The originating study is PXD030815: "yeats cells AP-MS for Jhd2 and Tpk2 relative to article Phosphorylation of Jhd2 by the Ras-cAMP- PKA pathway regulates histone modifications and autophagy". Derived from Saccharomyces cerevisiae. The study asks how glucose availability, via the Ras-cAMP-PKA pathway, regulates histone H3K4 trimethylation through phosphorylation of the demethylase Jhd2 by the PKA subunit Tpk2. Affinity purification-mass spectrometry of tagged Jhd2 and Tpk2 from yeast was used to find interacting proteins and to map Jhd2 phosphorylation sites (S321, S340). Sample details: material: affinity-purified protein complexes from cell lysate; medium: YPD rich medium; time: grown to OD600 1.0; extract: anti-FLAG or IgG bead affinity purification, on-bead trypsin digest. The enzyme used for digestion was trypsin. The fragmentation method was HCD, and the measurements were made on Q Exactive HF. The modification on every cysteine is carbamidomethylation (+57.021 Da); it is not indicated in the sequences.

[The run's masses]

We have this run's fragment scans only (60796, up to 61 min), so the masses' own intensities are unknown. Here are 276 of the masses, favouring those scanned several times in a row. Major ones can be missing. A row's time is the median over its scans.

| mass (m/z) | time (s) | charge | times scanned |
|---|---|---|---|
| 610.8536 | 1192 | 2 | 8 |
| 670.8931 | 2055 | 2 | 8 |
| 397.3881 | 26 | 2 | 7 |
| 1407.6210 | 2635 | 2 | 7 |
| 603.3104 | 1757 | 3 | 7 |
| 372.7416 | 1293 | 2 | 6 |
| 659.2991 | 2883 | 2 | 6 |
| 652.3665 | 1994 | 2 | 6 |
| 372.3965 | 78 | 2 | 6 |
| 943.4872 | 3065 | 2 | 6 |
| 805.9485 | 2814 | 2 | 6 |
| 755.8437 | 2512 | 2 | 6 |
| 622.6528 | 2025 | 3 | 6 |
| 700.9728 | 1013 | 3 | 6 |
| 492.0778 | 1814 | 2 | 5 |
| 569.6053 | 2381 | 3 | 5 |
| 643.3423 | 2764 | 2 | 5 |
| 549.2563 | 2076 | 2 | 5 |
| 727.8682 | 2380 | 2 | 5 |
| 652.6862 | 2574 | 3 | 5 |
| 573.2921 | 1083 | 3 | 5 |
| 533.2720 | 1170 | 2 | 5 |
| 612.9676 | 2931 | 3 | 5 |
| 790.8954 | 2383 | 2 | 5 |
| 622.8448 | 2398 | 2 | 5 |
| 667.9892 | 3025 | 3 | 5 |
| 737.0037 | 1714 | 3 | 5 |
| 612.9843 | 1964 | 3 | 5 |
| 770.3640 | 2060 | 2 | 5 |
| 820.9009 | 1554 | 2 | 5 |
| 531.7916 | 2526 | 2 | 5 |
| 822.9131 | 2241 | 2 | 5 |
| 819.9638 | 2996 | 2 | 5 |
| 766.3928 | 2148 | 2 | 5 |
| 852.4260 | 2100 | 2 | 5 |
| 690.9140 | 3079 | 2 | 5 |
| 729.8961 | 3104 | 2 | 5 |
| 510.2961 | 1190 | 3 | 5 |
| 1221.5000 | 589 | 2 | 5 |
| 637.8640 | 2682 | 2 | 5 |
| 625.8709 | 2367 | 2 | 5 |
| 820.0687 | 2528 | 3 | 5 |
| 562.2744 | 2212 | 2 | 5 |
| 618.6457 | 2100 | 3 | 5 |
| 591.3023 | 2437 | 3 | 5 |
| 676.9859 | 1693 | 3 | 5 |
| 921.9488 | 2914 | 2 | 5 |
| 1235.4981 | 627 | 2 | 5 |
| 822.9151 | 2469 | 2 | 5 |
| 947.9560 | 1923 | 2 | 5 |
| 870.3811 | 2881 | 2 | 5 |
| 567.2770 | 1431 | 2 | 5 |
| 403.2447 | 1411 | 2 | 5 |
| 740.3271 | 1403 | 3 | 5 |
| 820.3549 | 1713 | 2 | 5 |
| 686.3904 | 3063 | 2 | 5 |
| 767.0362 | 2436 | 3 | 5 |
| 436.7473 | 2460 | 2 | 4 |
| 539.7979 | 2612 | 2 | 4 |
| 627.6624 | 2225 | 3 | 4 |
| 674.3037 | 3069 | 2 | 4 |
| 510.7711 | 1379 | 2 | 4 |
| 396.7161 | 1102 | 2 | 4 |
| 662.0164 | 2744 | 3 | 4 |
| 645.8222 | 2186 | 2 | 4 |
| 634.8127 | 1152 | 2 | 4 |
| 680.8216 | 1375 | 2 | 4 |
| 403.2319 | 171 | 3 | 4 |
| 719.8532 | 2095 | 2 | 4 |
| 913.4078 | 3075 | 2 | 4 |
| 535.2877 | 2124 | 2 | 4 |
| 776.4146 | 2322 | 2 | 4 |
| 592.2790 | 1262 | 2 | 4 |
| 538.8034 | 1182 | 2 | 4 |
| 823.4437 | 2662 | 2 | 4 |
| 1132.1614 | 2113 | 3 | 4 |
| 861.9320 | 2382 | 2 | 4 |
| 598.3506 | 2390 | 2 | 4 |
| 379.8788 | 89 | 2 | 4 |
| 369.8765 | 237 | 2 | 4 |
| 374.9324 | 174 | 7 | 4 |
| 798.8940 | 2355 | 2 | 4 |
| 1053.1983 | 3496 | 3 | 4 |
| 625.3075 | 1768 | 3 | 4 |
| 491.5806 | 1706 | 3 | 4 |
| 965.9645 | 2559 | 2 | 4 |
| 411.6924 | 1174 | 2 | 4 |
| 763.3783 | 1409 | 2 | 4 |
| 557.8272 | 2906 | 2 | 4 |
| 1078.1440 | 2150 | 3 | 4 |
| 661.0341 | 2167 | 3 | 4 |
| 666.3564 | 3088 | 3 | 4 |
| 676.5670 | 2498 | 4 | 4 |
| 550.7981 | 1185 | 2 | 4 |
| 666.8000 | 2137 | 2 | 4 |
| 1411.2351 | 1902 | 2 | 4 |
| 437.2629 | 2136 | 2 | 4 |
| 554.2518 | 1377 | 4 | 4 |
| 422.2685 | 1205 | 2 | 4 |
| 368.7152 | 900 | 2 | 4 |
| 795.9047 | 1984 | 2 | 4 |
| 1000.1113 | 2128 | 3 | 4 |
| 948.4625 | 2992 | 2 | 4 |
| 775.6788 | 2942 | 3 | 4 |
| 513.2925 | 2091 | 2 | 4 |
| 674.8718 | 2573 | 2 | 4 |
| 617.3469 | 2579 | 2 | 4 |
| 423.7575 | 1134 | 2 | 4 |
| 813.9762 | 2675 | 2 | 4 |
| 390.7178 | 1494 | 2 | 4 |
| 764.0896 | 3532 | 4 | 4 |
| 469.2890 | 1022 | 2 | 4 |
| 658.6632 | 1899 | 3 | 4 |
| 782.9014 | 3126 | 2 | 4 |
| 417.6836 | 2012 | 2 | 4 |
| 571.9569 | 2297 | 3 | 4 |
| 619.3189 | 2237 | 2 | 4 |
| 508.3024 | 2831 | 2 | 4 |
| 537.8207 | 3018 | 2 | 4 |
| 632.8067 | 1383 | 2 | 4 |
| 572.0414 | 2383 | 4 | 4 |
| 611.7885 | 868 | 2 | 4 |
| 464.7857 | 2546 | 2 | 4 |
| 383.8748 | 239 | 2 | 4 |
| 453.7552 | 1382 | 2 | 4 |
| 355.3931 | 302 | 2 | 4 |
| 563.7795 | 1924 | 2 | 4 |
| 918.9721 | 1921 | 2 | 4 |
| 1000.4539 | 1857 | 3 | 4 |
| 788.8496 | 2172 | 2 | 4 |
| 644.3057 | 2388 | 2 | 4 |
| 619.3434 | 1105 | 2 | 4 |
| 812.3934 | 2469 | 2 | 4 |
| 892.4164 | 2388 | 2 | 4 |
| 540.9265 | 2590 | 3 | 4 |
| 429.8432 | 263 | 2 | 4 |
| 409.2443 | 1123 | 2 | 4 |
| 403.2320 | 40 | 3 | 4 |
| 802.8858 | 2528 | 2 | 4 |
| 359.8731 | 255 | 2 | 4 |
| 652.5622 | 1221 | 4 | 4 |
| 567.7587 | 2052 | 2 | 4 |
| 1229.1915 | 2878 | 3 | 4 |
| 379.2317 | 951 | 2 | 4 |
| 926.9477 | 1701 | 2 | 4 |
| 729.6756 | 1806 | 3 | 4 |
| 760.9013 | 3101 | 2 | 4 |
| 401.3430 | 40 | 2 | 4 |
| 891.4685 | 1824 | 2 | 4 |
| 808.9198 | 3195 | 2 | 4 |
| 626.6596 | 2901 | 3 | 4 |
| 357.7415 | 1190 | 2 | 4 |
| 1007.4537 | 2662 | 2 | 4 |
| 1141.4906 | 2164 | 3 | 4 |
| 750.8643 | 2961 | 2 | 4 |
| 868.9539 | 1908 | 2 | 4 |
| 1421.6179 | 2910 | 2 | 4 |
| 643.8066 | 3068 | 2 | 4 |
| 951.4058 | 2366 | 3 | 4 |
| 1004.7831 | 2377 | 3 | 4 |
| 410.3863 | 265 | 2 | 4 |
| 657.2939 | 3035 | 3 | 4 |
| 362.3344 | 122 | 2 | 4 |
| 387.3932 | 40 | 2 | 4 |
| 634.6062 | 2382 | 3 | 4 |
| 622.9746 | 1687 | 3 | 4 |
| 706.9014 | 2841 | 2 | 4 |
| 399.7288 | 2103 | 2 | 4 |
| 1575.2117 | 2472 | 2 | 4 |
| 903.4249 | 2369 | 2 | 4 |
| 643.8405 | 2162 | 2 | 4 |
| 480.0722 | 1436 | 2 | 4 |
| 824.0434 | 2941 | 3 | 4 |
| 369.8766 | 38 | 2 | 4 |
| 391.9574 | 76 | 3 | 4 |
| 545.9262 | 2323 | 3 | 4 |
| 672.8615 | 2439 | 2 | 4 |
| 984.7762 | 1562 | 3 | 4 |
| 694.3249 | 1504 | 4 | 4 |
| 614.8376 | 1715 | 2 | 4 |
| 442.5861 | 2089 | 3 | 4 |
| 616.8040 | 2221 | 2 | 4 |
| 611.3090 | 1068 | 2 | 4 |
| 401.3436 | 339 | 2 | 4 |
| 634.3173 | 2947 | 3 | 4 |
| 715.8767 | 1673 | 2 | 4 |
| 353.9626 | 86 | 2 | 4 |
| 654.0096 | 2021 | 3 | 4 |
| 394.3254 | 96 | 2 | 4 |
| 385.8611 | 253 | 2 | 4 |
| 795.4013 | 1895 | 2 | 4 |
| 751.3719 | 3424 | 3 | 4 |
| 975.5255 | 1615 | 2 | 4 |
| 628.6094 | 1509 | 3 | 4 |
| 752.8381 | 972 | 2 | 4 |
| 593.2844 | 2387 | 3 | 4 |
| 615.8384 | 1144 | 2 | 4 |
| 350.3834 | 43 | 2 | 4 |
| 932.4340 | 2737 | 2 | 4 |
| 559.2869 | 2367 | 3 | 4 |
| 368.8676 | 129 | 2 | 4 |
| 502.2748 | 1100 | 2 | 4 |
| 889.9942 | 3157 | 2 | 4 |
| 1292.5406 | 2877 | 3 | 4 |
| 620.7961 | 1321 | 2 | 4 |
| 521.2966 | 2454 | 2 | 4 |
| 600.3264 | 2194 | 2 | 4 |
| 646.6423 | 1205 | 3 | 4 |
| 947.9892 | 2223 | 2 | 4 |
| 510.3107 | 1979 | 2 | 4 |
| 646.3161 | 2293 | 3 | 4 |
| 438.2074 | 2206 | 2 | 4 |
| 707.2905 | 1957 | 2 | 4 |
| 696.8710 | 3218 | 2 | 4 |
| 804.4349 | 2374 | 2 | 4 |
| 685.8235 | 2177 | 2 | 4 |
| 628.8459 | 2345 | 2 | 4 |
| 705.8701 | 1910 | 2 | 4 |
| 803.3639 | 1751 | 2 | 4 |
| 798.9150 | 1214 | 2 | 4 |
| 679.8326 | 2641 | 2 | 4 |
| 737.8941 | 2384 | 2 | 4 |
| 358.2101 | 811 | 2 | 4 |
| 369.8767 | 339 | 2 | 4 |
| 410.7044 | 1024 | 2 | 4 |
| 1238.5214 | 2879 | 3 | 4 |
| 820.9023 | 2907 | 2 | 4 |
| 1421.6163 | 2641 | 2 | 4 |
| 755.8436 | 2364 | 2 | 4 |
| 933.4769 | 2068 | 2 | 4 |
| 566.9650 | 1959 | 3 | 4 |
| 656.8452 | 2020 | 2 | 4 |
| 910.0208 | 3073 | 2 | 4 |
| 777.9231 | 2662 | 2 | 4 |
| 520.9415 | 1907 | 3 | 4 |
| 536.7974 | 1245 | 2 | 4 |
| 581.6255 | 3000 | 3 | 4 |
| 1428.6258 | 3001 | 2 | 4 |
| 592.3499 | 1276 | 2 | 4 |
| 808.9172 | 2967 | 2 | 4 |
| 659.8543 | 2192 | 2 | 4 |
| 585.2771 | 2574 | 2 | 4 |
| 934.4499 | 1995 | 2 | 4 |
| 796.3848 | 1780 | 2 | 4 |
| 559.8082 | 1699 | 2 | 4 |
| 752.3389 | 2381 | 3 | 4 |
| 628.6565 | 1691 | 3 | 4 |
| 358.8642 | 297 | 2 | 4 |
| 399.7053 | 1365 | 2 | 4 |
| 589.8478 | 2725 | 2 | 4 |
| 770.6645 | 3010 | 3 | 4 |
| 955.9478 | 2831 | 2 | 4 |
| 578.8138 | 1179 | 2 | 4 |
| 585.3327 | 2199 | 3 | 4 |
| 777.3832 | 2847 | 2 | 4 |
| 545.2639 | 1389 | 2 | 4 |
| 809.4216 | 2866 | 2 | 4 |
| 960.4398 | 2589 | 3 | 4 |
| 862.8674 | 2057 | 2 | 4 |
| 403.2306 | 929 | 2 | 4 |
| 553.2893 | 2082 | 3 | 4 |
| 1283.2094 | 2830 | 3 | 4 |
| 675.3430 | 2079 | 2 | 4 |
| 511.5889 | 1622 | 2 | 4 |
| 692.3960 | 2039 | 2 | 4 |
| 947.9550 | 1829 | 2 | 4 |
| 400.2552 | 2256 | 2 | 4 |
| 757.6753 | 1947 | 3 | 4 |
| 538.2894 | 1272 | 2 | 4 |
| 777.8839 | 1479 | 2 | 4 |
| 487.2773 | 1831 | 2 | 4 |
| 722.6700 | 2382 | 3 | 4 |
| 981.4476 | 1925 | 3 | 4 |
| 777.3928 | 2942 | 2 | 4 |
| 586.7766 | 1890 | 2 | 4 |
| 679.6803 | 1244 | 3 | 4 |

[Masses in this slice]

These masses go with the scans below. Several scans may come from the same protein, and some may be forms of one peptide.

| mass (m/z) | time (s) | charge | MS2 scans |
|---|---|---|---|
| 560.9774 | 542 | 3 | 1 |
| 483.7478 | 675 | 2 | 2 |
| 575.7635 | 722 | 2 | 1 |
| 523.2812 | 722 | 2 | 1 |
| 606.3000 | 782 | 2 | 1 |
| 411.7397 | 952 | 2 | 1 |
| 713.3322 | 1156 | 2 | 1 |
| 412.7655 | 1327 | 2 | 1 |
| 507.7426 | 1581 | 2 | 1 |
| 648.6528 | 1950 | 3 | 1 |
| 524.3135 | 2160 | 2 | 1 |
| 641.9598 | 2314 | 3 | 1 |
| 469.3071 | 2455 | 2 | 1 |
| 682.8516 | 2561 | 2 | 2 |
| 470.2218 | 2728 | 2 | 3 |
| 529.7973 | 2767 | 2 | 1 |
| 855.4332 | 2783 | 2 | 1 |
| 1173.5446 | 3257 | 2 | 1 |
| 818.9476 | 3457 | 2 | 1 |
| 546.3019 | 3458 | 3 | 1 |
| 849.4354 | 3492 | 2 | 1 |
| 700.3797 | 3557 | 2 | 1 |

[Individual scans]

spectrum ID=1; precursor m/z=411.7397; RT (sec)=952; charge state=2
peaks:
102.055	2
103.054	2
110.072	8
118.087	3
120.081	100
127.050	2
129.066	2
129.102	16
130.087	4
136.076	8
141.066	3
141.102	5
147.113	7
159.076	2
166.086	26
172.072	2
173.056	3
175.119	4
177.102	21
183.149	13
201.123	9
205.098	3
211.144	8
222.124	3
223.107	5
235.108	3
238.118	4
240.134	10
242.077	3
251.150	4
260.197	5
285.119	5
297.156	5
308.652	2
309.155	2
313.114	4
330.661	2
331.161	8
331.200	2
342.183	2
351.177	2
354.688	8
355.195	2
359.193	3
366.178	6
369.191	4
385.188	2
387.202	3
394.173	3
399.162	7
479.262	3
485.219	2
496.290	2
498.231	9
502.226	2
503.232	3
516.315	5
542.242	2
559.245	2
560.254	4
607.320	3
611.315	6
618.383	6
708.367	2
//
Rank 1: none found

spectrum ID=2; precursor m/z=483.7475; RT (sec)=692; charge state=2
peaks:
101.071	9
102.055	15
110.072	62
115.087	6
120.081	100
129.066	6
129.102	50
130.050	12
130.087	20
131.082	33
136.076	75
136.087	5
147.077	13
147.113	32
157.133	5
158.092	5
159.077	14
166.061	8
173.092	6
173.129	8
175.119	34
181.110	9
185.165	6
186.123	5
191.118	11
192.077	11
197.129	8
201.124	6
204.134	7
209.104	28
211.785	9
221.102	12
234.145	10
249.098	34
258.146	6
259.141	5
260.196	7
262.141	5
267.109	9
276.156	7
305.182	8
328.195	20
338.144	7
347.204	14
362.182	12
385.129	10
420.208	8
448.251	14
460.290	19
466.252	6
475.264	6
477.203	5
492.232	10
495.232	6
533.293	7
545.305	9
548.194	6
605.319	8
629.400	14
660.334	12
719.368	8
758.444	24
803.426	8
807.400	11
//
Rank 1: (pyro)-QHLISEEK [confident, 99%]
From: Ubiquitin-like protein MDY2 (MDY2, Q12285)
Peak identities: 147.113 is y1, 276.156 is y2, 492.232 is y4, 605.319 is y5, 249.098 is b2, 362.182 is b3, 475.264 is b4, 129.102 is y1-H2O, 130.087 is y1-NH3, 258.146 is y2-H2O, 221.102 is a2, 101.071 is imm(Q), 102.055 is imm(E), 110.072 is imm(H)

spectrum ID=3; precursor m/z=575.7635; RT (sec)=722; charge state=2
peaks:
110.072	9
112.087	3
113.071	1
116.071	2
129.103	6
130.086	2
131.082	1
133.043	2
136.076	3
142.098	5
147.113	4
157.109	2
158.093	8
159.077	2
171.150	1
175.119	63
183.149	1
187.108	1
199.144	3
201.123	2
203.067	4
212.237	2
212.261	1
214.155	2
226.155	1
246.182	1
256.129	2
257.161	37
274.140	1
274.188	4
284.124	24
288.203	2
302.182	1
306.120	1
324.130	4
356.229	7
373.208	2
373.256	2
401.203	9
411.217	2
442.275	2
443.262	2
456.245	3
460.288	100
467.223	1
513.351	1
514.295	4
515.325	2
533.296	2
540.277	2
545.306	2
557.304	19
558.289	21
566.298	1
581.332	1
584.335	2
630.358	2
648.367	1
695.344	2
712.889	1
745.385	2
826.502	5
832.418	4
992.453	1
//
Rank 1: ASCSDDNILR [confident, 99%]
From: Transcriptional modulator WTM1 (WTM1, Q12363) (or a close relative)
Peak identities: 175.119 is y1, 288.203 is y2, 515.325 is y4, 630.358 is y5, 745.385 is y6, 832.418 is y7, 992.453 is y8, 159.077 is b2, 157.109 is y1-H2O, 158.093 is y1-NH3, 131.082 is a2, 456.245 is internal DNIL, 112.087 is imm(R-NH3), 133.043 is imm(C(cam))

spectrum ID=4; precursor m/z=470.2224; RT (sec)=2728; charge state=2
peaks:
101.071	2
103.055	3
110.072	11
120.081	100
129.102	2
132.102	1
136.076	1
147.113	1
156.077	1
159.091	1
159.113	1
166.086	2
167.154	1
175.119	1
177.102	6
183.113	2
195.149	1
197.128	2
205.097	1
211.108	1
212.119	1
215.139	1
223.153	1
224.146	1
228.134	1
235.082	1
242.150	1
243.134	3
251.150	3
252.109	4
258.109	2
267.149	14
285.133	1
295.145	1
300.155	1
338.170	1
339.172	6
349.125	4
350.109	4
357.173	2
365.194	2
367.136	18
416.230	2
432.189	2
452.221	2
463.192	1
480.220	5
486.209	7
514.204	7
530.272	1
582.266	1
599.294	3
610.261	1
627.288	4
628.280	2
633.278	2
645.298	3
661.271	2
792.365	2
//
Rank 1: FFDNHIF [probable, 90%]
From: Transcriptional modulator WTM1 (WTM1, Q12363)
Peak identities: 166.086 is y1, 416.230 is y3, 530.272 is y4, 645.298 is y5, 792.365 is y6, 295.145 is b2, 661.271 is b5, 627.288 is y5-H2O, 628.280 is y5-NH3, 267.149 is a2, 633.278 is a5, 223.153 is internal HI-CO, 251.150 is internal HI, 252.109 is internal NH, 365.194 is internal NHI, 367.136 is internal DNH, 480.220 is internal DNHI, 514.204 is internal FDNH, 110.072 is imm(H), 120.081 is imm(F)

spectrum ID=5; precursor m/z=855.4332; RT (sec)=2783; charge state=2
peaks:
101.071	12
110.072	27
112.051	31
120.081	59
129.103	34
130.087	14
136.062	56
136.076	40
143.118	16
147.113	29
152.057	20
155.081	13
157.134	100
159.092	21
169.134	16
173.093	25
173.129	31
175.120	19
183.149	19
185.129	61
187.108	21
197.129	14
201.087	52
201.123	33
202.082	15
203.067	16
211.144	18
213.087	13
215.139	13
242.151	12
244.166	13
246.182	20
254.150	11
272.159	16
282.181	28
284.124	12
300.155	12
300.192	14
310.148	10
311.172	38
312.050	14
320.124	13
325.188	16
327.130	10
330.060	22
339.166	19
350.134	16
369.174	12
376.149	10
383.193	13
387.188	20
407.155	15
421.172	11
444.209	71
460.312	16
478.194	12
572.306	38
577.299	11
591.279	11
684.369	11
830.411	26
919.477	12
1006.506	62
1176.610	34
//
Rank 1: AISDFGISNDTETIVK [confident, 99%]
From: Transcriptional modulator WTM1 (WTM1, Q12363)
Peak identities: 147.113 is y1, 246.182 is y2, 460.312 is y4, 919.477 is y8, 1006.506 is y9, 1176.610 is y11, 185.129 is b2, 272.159 is b3, 387.188 is b4, 591.279 is b6, 129.103 is y1-H2O, 130.087 is y1-NH3, 254.150 is b3-H2O, 369.174 is b4-H2O, 157.134 is a2, 244.166 is a3, 320.124 is internal DFG, 350.134 is internal SDF, 407.155 is internal SDFG, 120.081 is imm(F)

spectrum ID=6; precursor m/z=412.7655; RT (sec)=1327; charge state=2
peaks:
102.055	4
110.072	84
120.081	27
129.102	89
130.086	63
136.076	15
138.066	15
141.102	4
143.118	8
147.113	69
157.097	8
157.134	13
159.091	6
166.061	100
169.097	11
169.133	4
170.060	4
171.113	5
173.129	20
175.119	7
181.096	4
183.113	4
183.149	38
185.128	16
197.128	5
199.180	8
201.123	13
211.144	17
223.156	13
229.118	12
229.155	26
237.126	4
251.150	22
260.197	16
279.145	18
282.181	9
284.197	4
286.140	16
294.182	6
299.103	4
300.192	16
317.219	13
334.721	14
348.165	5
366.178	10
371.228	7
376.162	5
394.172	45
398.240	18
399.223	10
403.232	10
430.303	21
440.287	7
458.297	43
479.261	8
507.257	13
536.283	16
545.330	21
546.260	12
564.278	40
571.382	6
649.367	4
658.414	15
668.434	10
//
Rank 1: GVPLPTLK [confident, 98%]
From: Ubiquitin-like protein MDY2 (MDY2, Q12285)
Peak identities: 147.113 is y1, 260.197 is y2, 458.297 is y4, 571.382 is y5, 668.434 is y6, 334.721 is y6^2+, 157.097 is b2, 130.086 is y1-NH3, 440.287 is y4-H2O, 129.102 is a2

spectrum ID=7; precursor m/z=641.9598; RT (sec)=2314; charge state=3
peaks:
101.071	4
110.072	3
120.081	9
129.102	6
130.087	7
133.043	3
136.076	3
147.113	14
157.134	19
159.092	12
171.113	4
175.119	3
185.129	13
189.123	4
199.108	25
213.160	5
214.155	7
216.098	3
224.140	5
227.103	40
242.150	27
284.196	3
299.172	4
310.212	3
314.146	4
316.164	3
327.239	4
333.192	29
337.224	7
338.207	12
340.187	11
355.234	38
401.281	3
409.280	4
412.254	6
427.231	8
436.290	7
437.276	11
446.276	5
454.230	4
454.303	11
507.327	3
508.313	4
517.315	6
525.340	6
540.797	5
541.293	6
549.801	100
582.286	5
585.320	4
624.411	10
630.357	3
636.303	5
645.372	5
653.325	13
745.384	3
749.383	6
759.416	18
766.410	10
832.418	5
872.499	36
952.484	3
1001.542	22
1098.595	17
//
Compared with scan 3, this peptide measures about 773.35 Da heavier. Recurring here: scan 3's y1, y5, y6 and y7.
Rank 1: FDNHIFASCSDDNILR [likely, 75%]; something unlisted [unlikely, 25%]
From: Transcriptional modulator WTM1 (WTM1, Q12363), if the peptide is right
Peak identities: 175.119 is y1, 630.357 is y5, 745.384 is y6, 832.418 is y7, 314.146 is b5^2+, 110.072 is imm(H), 120.081 is imm(F), 133.043 is imm(C(cam))

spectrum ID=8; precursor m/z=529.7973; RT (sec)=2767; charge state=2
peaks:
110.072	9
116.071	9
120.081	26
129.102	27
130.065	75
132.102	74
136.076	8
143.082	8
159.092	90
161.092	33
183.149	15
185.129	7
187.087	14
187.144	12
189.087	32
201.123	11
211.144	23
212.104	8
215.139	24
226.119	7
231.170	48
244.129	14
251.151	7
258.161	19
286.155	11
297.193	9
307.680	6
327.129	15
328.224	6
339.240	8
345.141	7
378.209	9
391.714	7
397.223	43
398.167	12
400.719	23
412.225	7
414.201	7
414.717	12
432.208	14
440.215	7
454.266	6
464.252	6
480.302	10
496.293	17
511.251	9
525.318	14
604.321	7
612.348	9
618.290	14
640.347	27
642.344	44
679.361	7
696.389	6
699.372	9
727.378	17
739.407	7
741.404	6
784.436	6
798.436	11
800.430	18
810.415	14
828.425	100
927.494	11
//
Rank 1: TSDKPIWVL [confident, 98%]
From: Transcriptional modulator WTM1 (WTM1, Q12363)
Peak identities: 132.102 is y1, 231.170 is y2, 189.087 is b2, 432.208 is b4, 642.344 is b6, 828.425 is b7, 414.717 is b7^2+, 927.494 is b8, 464.252 is b8^2+, 414.201 is b4-H2O, 511.251 is b5-H2O, 810.415 is b7-H2O, 161.092 is a2, 800.430 is a7, 183.149 is internal PI-CO, 211.144 is internal PI, 244.129 is internal DK, 258.161 is internal WV-CO, 286.155 is internal WV, 339.240 is internal KPI, 397.223 is internal PIW, 454.266 is internal DKPI, 496.293 is internal PIWV, 525.318 is internal KPIW, 159.092 is imm(W)

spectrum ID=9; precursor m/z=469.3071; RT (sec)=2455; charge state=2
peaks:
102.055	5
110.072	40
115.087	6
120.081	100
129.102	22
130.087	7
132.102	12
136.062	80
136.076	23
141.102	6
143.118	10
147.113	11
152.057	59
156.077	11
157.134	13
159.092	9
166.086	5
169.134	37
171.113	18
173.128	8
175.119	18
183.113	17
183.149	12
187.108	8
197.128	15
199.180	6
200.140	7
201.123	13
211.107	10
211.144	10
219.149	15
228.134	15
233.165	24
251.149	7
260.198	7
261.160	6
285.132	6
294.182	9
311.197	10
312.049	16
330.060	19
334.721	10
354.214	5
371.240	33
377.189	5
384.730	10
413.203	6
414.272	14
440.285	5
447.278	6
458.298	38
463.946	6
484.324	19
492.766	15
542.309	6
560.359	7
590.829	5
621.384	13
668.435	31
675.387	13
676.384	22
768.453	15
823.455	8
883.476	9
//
Against scan 6, the neutral mass is about 113.08 Da heavier. Recurring here: that scan's y1, y2, y4, y6 and y6^2+.
Rank 1: LGVPLPTLK [probable, 85%]; something unlisted [unlikely, 15%]
From: Ubiquitin-like protein MDY2 (MDY2, Q12285)
Peak identities: 147.113 is y1, 260.198 is y2, 458.298 is y4, 668.435 is y6, 334.721 is y6^2+, 171.113 is b2, 129.102 is y1-H2O, 130.087 is y1-NH3, 440.285 is y4-H2O, 143.118 is a2

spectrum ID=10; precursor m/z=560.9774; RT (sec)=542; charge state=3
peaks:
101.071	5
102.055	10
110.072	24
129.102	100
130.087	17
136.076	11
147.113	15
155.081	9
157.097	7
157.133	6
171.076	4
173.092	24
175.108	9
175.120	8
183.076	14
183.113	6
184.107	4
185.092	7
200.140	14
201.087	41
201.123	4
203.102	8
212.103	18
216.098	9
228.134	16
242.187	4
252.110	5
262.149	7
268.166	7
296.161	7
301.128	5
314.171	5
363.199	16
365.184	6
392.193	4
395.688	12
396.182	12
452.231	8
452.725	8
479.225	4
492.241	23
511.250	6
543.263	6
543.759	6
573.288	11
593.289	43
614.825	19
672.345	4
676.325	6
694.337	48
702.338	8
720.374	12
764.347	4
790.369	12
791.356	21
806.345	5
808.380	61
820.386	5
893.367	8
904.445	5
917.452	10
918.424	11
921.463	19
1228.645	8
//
Rank 1: IKPNPTISKEPEAEK [probable, 90%]
From: Ubiquitin-like protein MDY2 (MDY2, Q12285)
Peak identities: 147.113 is y1, 573.288 is y5, 702.338 is y6, 917.452 is y8, 1228.645 is y11, 614.825 is y11^2+, 720.374 is y13^2+, 242.187 is b2, 129.102 is y1-H2O, 130.087 is y1-NH3, 102.055 is imm(E)

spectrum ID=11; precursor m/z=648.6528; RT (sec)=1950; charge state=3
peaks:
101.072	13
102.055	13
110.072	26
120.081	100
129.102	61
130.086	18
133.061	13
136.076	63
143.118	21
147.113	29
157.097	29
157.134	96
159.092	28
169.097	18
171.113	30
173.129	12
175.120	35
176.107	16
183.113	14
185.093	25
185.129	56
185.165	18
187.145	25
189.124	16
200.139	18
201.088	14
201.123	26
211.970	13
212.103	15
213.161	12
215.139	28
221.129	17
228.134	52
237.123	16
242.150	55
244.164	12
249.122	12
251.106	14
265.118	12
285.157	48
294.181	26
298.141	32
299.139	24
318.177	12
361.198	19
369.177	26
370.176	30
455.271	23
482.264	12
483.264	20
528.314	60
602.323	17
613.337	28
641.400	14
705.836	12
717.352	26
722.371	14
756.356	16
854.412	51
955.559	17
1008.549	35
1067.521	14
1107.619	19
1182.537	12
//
Rank 1: AIFTTDLDNVHDENIAR [confident, 99%]
From: Uncharacterized peptidase YFR006W (YFR006W, P43590)
Peak identities: 175.120 is y1, 602.323 is y5, 717.352 is y6, 854.412 is y7, 1067.521 is y9, 1182.537 is y10, 705.836 is y12^2+, 756.356 is y13^2+, 185.129 is b2, 455.271 is y4-H2O, 157.134 is a2, 102.055 is imm(E), 110.072 is imm(H), 120.081 is imm(F)

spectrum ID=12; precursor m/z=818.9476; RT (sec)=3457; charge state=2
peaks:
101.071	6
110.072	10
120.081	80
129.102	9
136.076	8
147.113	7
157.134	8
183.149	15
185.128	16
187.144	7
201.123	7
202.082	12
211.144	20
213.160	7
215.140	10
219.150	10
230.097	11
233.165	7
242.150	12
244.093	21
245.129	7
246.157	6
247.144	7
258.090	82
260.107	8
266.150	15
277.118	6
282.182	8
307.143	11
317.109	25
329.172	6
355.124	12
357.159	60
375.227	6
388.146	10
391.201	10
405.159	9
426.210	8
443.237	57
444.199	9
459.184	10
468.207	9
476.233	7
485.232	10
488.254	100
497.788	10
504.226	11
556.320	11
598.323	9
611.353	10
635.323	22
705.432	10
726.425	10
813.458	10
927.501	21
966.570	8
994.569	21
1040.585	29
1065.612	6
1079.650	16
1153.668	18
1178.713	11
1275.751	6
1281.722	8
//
Rank 1: SNDAAVLEILHVLDK [probable, 90%]
From: Transcription elongation factor S-II (DST1, P07273)
Peak identities: 147.113 is y1, 375.227 is y3, 611.353 is y5, 966.570 is y8, 1079.650 is y9, 1178.713 is y10, 202.082 is b2, 317.109 is b3, 388.146 is b4, 459.184 is b5, 129.102 is y1-H2O, 110.072 is imm(H)

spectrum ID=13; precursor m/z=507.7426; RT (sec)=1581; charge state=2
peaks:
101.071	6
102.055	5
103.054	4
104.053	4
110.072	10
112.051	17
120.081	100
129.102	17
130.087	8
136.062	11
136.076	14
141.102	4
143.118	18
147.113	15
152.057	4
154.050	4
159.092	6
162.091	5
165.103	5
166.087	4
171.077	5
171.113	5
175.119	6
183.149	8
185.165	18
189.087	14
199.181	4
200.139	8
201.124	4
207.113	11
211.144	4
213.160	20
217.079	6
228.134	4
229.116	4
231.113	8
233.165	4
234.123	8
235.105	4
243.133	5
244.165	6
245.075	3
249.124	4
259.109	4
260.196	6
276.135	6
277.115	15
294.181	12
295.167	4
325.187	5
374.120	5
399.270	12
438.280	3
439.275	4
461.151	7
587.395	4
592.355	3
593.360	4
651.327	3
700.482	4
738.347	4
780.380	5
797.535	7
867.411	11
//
Rank 1: FSEDEIFK [likely, 75%]; something unlisted [unlikely, 25%]
From: Uncharacterized peptidase YFR006W (YFR006W, P43590), if the peptide is right
Peak identities: 147.113 is y1, 294.181 is y2, 651.327 is y5, 780.380 is y6, 867.411 is y7, 235.105 is b2, 129.102 is y1-H2O, 130.087 is y1-NH3, 207.113 is a2, 374.120 is internal EDE, 461.151 is internal SEDE, 102.055 is imm(E), 120.081 is imm(F)

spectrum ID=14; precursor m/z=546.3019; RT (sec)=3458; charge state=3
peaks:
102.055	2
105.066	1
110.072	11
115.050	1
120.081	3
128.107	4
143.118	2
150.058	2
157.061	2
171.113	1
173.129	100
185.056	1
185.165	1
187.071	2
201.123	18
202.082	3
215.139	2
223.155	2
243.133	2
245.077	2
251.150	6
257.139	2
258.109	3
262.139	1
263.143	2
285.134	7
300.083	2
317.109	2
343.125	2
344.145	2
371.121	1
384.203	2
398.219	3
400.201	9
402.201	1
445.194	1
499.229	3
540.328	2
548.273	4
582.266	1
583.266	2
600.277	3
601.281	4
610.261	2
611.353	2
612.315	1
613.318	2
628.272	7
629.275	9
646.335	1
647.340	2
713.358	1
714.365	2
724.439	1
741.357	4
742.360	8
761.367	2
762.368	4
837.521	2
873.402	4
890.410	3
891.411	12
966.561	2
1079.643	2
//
The same neutral mass as scan 12, at another charge and at about the same time. Recurring here: that scan's b2, b3, y5, y8 and y9.
Rank 1: SNDAAVLEILHVLDK [probable, 90%]
From: Transcription elongation factor S-II (DST1, P07273)
Peak identities: 262.139 is y2, 611.353 is y5, 724.439 is y6, 837.521 is y7, 966.561 is y8, 1079.643 is y9, 540.328 is y9^2+, 202.082 is b2, 317.109 is b3, 185.056 is b2-NH3, 300.083 is b3-NH3, 371.121 is b4-NH3, 102.055 is imm(E), 110.072 is imm(H)

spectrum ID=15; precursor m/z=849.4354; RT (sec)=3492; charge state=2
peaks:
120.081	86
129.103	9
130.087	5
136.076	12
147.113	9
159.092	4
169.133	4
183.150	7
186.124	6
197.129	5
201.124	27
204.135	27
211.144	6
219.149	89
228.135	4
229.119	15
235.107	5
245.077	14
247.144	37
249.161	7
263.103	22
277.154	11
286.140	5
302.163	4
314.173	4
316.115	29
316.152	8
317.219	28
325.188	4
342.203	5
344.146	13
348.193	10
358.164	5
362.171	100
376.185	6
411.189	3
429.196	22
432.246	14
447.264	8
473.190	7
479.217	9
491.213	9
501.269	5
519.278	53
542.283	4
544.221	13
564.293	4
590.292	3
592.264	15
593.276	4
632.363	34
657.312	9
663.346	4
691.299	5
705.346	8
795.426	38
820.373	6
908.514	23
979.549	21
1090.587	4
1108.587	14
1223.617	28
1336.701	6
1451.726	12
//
Rank 1: VFDIDEALYISDLGK [confident, 99%]
From: Uncharacterized peptidase YFR006W (YFR006W, P43590)
Peak identities: 147.113 is y1, 204.135 is y2, 317.219 is y3, 432.246 is y4, 519.278 is y5, 632.363 is y6, 795.426 is y7, 908.514 is y8, 979.549 is y9, 1108.587 is y10, 1223.617 is y11, 1336.701 is y12, 1451.726 is y13, 247.144 is b2, 362.171 is b3, 129.103 is y1-H2O, 130.087 is y1-NH3, 186.124 is y2-H2O, 501.269 is y5-H2O, 1090.587 is y10-H2O, 219.149 is a2, 201.124 is internal IS, 229.119 is internal DI, 235.107 is internal FD-CO, 245.077 is internal DE, 249.161 is internal LY-CO, 263.103 is internal FD, 277.154 is internal LY, 286.140 is internal DLG, 314.173 is internal EAL, 316.115 is internal DEA, 316.152 is internal ISD, 344.146 is internal DID, 348.193 is internal ALY, 358.164 is internal IDE, 376.185 is internal FDI, 429.196 is internal IDEA, 473.190 is internal DIDE, 479.217 is internal YISD, 491.213 is internal FDID, 120.081 is imm(F), 136.076 is imm(Y)

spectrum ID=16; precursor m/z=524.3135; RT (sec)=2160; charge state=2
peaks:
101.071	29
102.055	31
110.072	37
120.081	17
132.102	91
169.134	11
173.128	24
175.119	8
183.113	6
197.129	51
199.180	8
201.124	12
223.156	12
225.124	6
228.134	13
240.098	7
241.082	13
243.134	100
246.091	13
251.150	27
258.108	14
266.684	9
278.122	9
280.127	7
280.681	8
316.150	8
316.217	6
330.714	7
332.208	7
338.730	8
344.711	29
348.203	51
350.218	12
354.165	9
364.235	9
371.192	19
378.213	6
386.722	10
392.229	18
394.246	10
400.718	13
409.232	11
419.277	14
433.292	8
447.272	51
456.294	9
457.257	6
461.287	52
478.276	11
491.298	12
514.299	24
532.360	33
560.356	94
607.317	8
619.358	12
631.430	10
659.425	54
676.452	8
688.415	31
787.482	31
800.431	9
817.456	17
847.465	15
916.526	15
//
Rank 1: VPIHIVQEL [confident, 98%]
From: Transcriptional modulator WTM1 (WTM1, Q12363)
Peak identities: 132.102 is y1, 197.129 is b2, 447.272 is b4, 560.356 is b5, 280.681 is b5^2+, 659.425 is b6, 787.482 is b7, 394.246 is b7^2+, 916.526 is b8, 243.134 is y2-H2O, 371.192 is y3-H2O, 169.134 is a2, 419.277 is a4, 532.360 is a5, 631.430 is a6, 223.156 is internal IH-CO, 228.134 is internal VQ, 240.098 is internal QE-H2O, 251.150 is internal IH, 258.108 is internal QE, 348.203 is internal PIH, 350.218 is internal HIV, 364.235 is internal IHI, 461.287 is internal PIHI, 478.276 is internal HIVQ, 688.415 is internal PIHIVQ, 101.071 is imm(Q), 102.055 is imm(E), 110.072 is imm(H)

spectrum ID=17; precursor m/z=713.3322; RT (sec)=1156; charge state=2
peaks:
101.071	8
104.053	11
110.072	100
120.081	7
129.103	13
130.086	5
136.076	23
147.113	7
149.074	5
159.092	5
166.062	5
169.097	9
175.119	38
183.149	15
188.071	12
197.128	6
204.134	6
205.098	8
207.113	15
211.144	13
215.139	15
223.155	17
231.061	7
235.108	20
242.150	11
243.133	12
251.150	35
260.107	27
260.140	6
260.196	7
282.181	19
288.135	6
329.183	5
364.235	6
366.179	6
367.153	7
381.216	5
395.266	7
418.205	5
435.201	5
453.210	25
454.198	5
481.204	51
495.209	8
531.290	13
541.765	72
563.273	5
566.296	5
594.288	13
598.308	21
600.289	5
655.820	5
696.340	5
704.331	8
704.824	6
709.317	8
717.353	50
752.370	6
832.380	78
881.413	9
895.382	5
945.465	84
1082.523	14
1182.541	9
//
Rank 1: DDLHLDGELQDR [confident, 99%]
From: Cell membrane protein YLR413W (YLR413W, Q06689)
Peak identities: 175.119 is y1, 418.205 is y3, 531.290 is y4, 717.353 is y6, 832.380 is y7, 945.465 is y8, 1082.523 is y9, 541.765 is y9^2+, 598.308 is y10^2+, 655.820 is y11^2+, 231.061 is b2, 481.204 is b4, 594.288 is b5, 709.317 is b6, 895.382 is b8, 453.210 is a4, 566.296 is a5, 704.331 is prec-H2O^2+, 704.824 is prec-NH3^2+, 215.139 is internal EL-CO, 223.155 is internal LH-CO, 242.150 is internal LQ, 243.133 is internal EL, 251.150 is internal LH, 364.235 is internal LHL, 366.179 is internal DLH, 101.071 is imm(Q), 110.072 is imm(H)

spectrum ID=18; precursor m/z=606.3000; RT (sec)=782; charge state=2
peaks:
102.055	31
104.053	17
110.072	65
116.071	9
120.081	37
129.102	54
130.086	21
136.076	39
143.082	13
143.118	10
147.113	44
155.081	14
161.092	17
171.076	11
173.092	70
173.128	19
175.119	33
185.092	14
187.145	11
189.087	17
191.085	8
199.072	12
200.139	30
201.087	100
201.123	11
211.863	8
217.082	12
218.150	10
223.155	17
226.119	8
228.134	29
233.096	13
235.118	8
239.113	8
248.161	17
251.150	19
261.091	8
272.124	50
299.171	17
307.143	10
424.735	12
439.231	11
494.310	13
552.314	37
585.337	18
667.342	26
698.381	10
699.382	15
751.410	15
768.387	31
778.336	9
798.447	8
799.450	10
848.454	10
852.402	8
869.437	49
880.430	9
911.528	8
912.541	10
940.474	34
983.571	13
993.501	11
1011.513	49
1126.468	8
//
Rank 1: AEAATTDLTYR [confident, 99%]
From: Transcriptional modulator WTM1 (WTM1, Q12363)
Peak identities: 175.119 is y1, 439.231 is y3, 552.314 is y4, 667.342 is y5, 768.387 is y6, 869.437 is y7, 940.474 is y8, 1011.513 is y9, 201.087 is b2, 272.124 is b3, 993.501 is y9-H2O, 173.092 is a2, 143.082 is internal AA, 189.087 is internal TD-CO, 199.072 is internal TD-H2O, 217.082 is internal TD, 102.055 is imm(E), 136.076 is imm(Y)

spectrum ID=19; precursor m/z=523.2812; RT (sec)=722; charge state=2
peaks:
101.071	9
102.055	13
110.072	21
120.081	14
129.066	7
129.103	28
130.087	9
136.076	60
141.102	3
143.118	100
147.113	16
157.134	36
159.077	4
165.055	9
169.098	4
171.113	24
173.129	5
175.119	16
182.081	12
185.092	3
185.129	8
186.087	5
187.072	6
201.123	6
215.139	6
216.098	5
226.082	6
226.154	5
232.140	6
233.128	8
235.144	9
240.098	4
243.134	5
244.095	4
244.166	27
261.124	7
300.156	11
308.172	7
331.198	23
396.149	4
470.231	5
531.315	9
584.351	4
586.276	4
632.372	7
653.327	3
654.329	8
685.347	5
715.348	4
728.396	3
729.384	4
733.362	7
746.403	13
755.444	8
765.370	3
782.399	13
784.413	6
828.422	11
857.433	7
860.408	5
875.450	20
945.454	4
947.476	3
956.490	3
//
Rank 1: GIENTSLSPK [confident, 99%]
From: Transcriptional modulator WTM1 (WTM1, Q12363)
Peak identities: 147.113 is y1, 244.166 is y2, 331.198 is y3, 531.315 is y5, 746.403 is y7, 875.450 is y8, 171.113 is b2, 300.156 is b3, 129.103 is y1-H2O, 130.087 is y1-NH3, 226.154 is y2-H2O, 308.172 is y6-NH3^2+, 728.396 is y7-H2O, 729.384 is y7-NH3, 857.433 is y8-H2O, 143.118 is a2, 102.055 is imm(E)

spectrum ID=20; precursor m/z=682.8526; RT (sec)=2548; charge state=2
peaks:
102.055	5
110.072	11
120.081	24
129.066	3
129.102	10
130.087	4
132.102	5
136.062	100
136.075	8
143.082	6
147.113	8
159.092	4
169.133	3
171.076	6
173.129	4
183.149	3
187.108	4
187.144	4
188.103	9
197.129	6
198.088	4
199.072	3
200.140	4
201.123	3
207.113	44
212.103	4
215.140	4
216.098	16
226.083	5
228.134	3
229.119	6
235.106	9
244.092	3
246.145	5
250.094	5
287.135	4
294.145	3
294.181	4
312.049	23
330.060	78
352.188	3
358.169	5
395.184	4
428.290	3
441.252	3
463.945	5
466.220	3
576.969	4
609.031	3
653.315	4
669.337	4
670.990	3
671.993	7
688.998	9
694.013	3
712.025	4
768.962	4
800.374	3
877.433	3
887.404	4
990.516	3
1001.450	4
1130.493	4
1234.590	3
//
Rank 1: NTAAWHPVIENL [probable, 90%]
From: Transcriptional modulator WTM1 (WTM1, Q12363)
Peak identities: 132.102 is y1, 246.145 is y2, 216.098 is b2, 287.135 is b3, 358.169 is b4, 877.433 is b8, 990.516 is b9, 228.134 is y2-H2O, 229.119 is y2-NH3, 198.088 is b2-H2O, 199.072 is b2-NH3, 188.103 is a2, 102.055 is imm(E), 110.072 is imm(H), 159.092 is imm(W)

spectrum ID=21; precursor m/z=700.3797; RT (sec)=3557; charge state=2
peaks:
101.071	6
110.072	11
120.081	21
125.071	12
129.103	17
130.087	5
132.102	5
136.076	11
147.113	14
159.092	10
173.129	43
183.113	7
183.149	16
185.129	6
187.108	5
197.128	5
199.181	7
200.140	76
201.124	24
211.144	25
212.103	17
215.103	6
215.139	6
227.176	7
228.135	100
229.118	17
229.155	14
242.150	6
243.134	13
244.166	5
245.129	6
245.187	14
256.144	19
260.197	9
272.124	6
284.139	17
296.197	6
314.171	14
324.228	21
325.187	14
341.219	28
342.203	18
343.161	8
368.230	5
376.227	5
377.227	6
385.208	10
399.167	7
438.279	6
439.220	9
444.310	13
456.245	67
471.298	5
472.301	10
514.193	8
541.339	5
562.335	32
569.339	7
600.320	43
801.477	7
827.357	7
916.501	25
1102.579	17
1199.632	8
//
Rank 1: TVPWDDIEALLK [confident, 99%]
From: Ubiquitin-like protein MDY2 (MDY2, Q12285)
Peak identities: 147.113 is y1, 260.197 is y2, 801.477 is y7, 916.501 is y8, 1102.579 is y9, 1199.632 is y10, 600.320 is y10^2+, 201.124 is b2, 129.103 is y1-H2O, 130.087 is y1-NH3, 183.113 is b2-H2O, 173.129 is a2, 314.171 is internal IEA, 399.167 is internal PWD, 514.193 is internal PWDD, 159.092 is imm(W)

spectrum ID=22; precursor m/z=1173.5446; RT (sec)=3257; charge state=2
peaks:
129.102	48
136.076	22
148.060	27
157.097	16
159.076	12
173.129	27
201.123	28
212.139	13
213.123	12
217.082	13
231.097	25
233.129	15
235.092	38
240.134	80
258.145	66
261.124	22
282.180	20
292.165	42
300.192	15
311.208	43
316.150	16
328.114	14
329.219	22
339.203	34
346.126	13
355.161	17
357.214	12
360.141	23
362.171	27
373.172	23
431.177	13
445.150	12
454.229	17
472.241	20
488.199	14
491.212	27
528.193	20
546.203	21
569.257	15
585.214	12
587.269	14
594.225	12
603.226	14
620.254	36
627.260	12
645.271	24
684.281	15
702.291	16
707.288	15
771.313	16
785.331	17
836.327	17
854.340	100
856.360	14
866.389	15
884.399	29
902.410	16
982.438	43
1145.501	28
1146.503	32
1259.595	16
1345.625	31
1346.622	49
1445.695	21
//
Rank 1: VGTVDDDSLVSIYKPYTEESE [confident, 99%]
From: Transcriptional modulator WTM1 (WTM1, Q12363)
Peak identities: 148.060 is y1, 235.092 is y2, 594.225 is y5, 854.340 is y7, 982.438 is y8, 1145.501 is y9, 1345.625 is y11, 157.097 is b2, 258.145 is b3, 357.214 is b4, 472.241 is b5, 587.269 is b6, 702.291 is b7, 902.410 is b9, 217.082 is y2-H2O, 346.126 is y3-H2O, 836.327 is y7-H2O, 240.134 is b3-H2O, 339.203 is b4-H2O, 454.229 is b5-H2O, 569.257 is b6-H2O, 684.281 is b7-H2O, 771.313 is b8-H2O, 884.399 is b9-H2O, 129.102 is a2, 329.219 is a4, 159.076 is internal GT, 173.129 is internal TV-CO, 201.123 is internal TV, 231.097 is internal TE, 233.129 is internal PY-CO, 261.124 is internal PY, 282.180 is internal SLV-H2O, 292.165 is internal YK, 300.192 is internal SLV, 316.150 is internal TVD, 360.141 is internal TEE, 362.171 is internal PYT, 373.172 is internal GTVD, 431.177 is internal TVDD, 491.212 is internal PYTE, 620.254 is internal PYTEE, 707.288 is internal PYTEES, 136.076 is imm(Y), 1146.503 is y9 iso1, 1346.622 is y11 iso1

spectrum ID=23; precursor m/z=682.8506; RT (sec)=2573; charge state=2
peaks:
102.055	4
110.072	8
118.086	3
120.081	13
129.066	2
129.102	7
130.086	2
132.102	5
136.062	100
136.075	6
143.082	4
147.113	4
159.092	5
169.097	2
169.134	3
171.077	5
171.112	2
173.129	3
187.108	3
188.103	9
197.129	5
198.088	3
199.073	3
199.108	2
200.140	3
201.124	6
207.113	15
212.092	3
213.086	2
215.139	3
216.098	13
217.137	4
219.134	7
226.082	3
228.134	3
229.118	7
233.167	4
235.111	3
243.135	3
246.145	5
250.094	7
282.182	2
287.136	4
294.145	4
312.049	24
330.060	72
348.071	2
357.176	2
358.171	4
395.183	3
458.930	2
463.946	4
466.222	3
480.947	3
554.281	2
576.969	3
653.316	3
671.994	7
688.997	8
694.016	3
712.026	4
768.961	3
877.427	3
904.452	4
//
The same precursor as scan 20 and at about the same time. Shared peaks include that scan's b2, b3, b4, b8, y1 and y2.
Rank 1: NTAAWHPVIENL [likely, 80%]; something unlisted [unlikely, 20%]
From: Transcriptional modulator WTM1 (WTM1, Q12363), if the peptide is right
Peak identities: 132.102 is y1, 246.145 is y2, 216.098 is b2, 287.136 is b3, 358.171 is b4, 877.427 is b8, 228.134 is y2-H2O, 229.118 is y2-NH3, 357.176 is y3-H2O, 198.088 is b2-H2O, 199.073 is b2-NH3, 188.103 is a2, 102.055 is imm(E), 110.072 is imm(H), 159.092 is imm(W)

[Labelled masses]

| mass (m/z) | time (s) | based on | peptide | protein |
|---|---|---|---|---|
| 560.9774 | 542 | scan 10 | IKPNPTISKEPEAEK | MDY2 |
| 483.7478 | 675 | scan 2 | (pyro)-QHLISEEK | MDY2 |
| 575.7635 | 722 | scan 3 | ASCSDDNILR | WTM1 (or a close relative) |
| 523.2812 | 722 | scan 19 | GIENTSLSPK | WTM1 |
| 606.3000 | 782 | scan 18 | AEAATTDLTYR | WTM1 |
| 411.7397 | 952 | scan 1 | unknown | - |
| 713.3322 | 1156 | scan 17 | DDLHLDGELQDR | YLR413W |
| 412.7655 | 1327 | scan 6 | GVPLPTLK | MDY2 |
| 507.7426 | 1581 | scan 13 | FSEDEIFK (uncertain) | YFR006W, if the peptide is right |
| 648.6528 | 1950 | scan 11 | AIFTTDLDNVHDENIAR | YFR006W |
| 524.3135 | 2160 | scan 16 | VPIHIVQEL | WTM1 |
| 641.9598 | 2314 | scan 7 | FDNHIFASCSDDNILR (uncertain) | WTM1, if the peptide is right |
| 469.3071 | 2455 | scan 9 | LGVPLPTLK | MDY2 |
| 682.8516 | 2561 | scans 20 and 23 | NTAAWHPVIENL | WTM1 |
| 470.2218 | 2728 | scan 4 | FFDNHIF | WTM1 |
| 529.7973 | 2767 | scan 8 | TSDKPIWVL | WTM1 |
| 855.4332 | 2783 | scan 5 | AISDFGISNDTETIVK | WTM1 |
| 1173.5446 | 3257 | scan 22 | VGTVDDDSLVSIYKPYTEESE | WTM1 |
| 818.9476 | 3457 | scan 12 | SNDAAVLEILHVLDK | DST1 |
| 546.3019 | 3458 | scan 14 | SNDAAVLEILHVLDK | DST1 |
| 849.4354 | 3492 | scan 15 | VFDIDEALYISDLGK | YFR006W |
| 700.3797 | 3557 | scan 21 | TVPWDDIEALLK | MDY2 |

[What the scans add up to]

- Scans 2, 6, 9, 10 and 21: 5 peptides of Ubiquitin-like protein MDY2 (MDY2, Q12285). These scans cover residues 41-49, 103-110, 148-162 and 176-187 of its 212 residues.
- Scans 3, 4, 5, 8, 16, 18, 19, 20 and 22: 9 peptides of Transcriptional modulator WTM1 (WTM1, Q12363). These scans cover residues 91-100, 140-148, 175-190, 231-247, 253-261, 299-309 and 405-437 of its 437 residues. 1 of the peptides could also come from a close relative. Scans 7 and 23 may belong here too.
- Scans 11 and 15: 2 peptides of Uncharacterized peptidase YFR006W (YFR006W, P43590). These scans cover residues 173-187 and 196-212 of its 535 residues. Scan 13 may belong here too.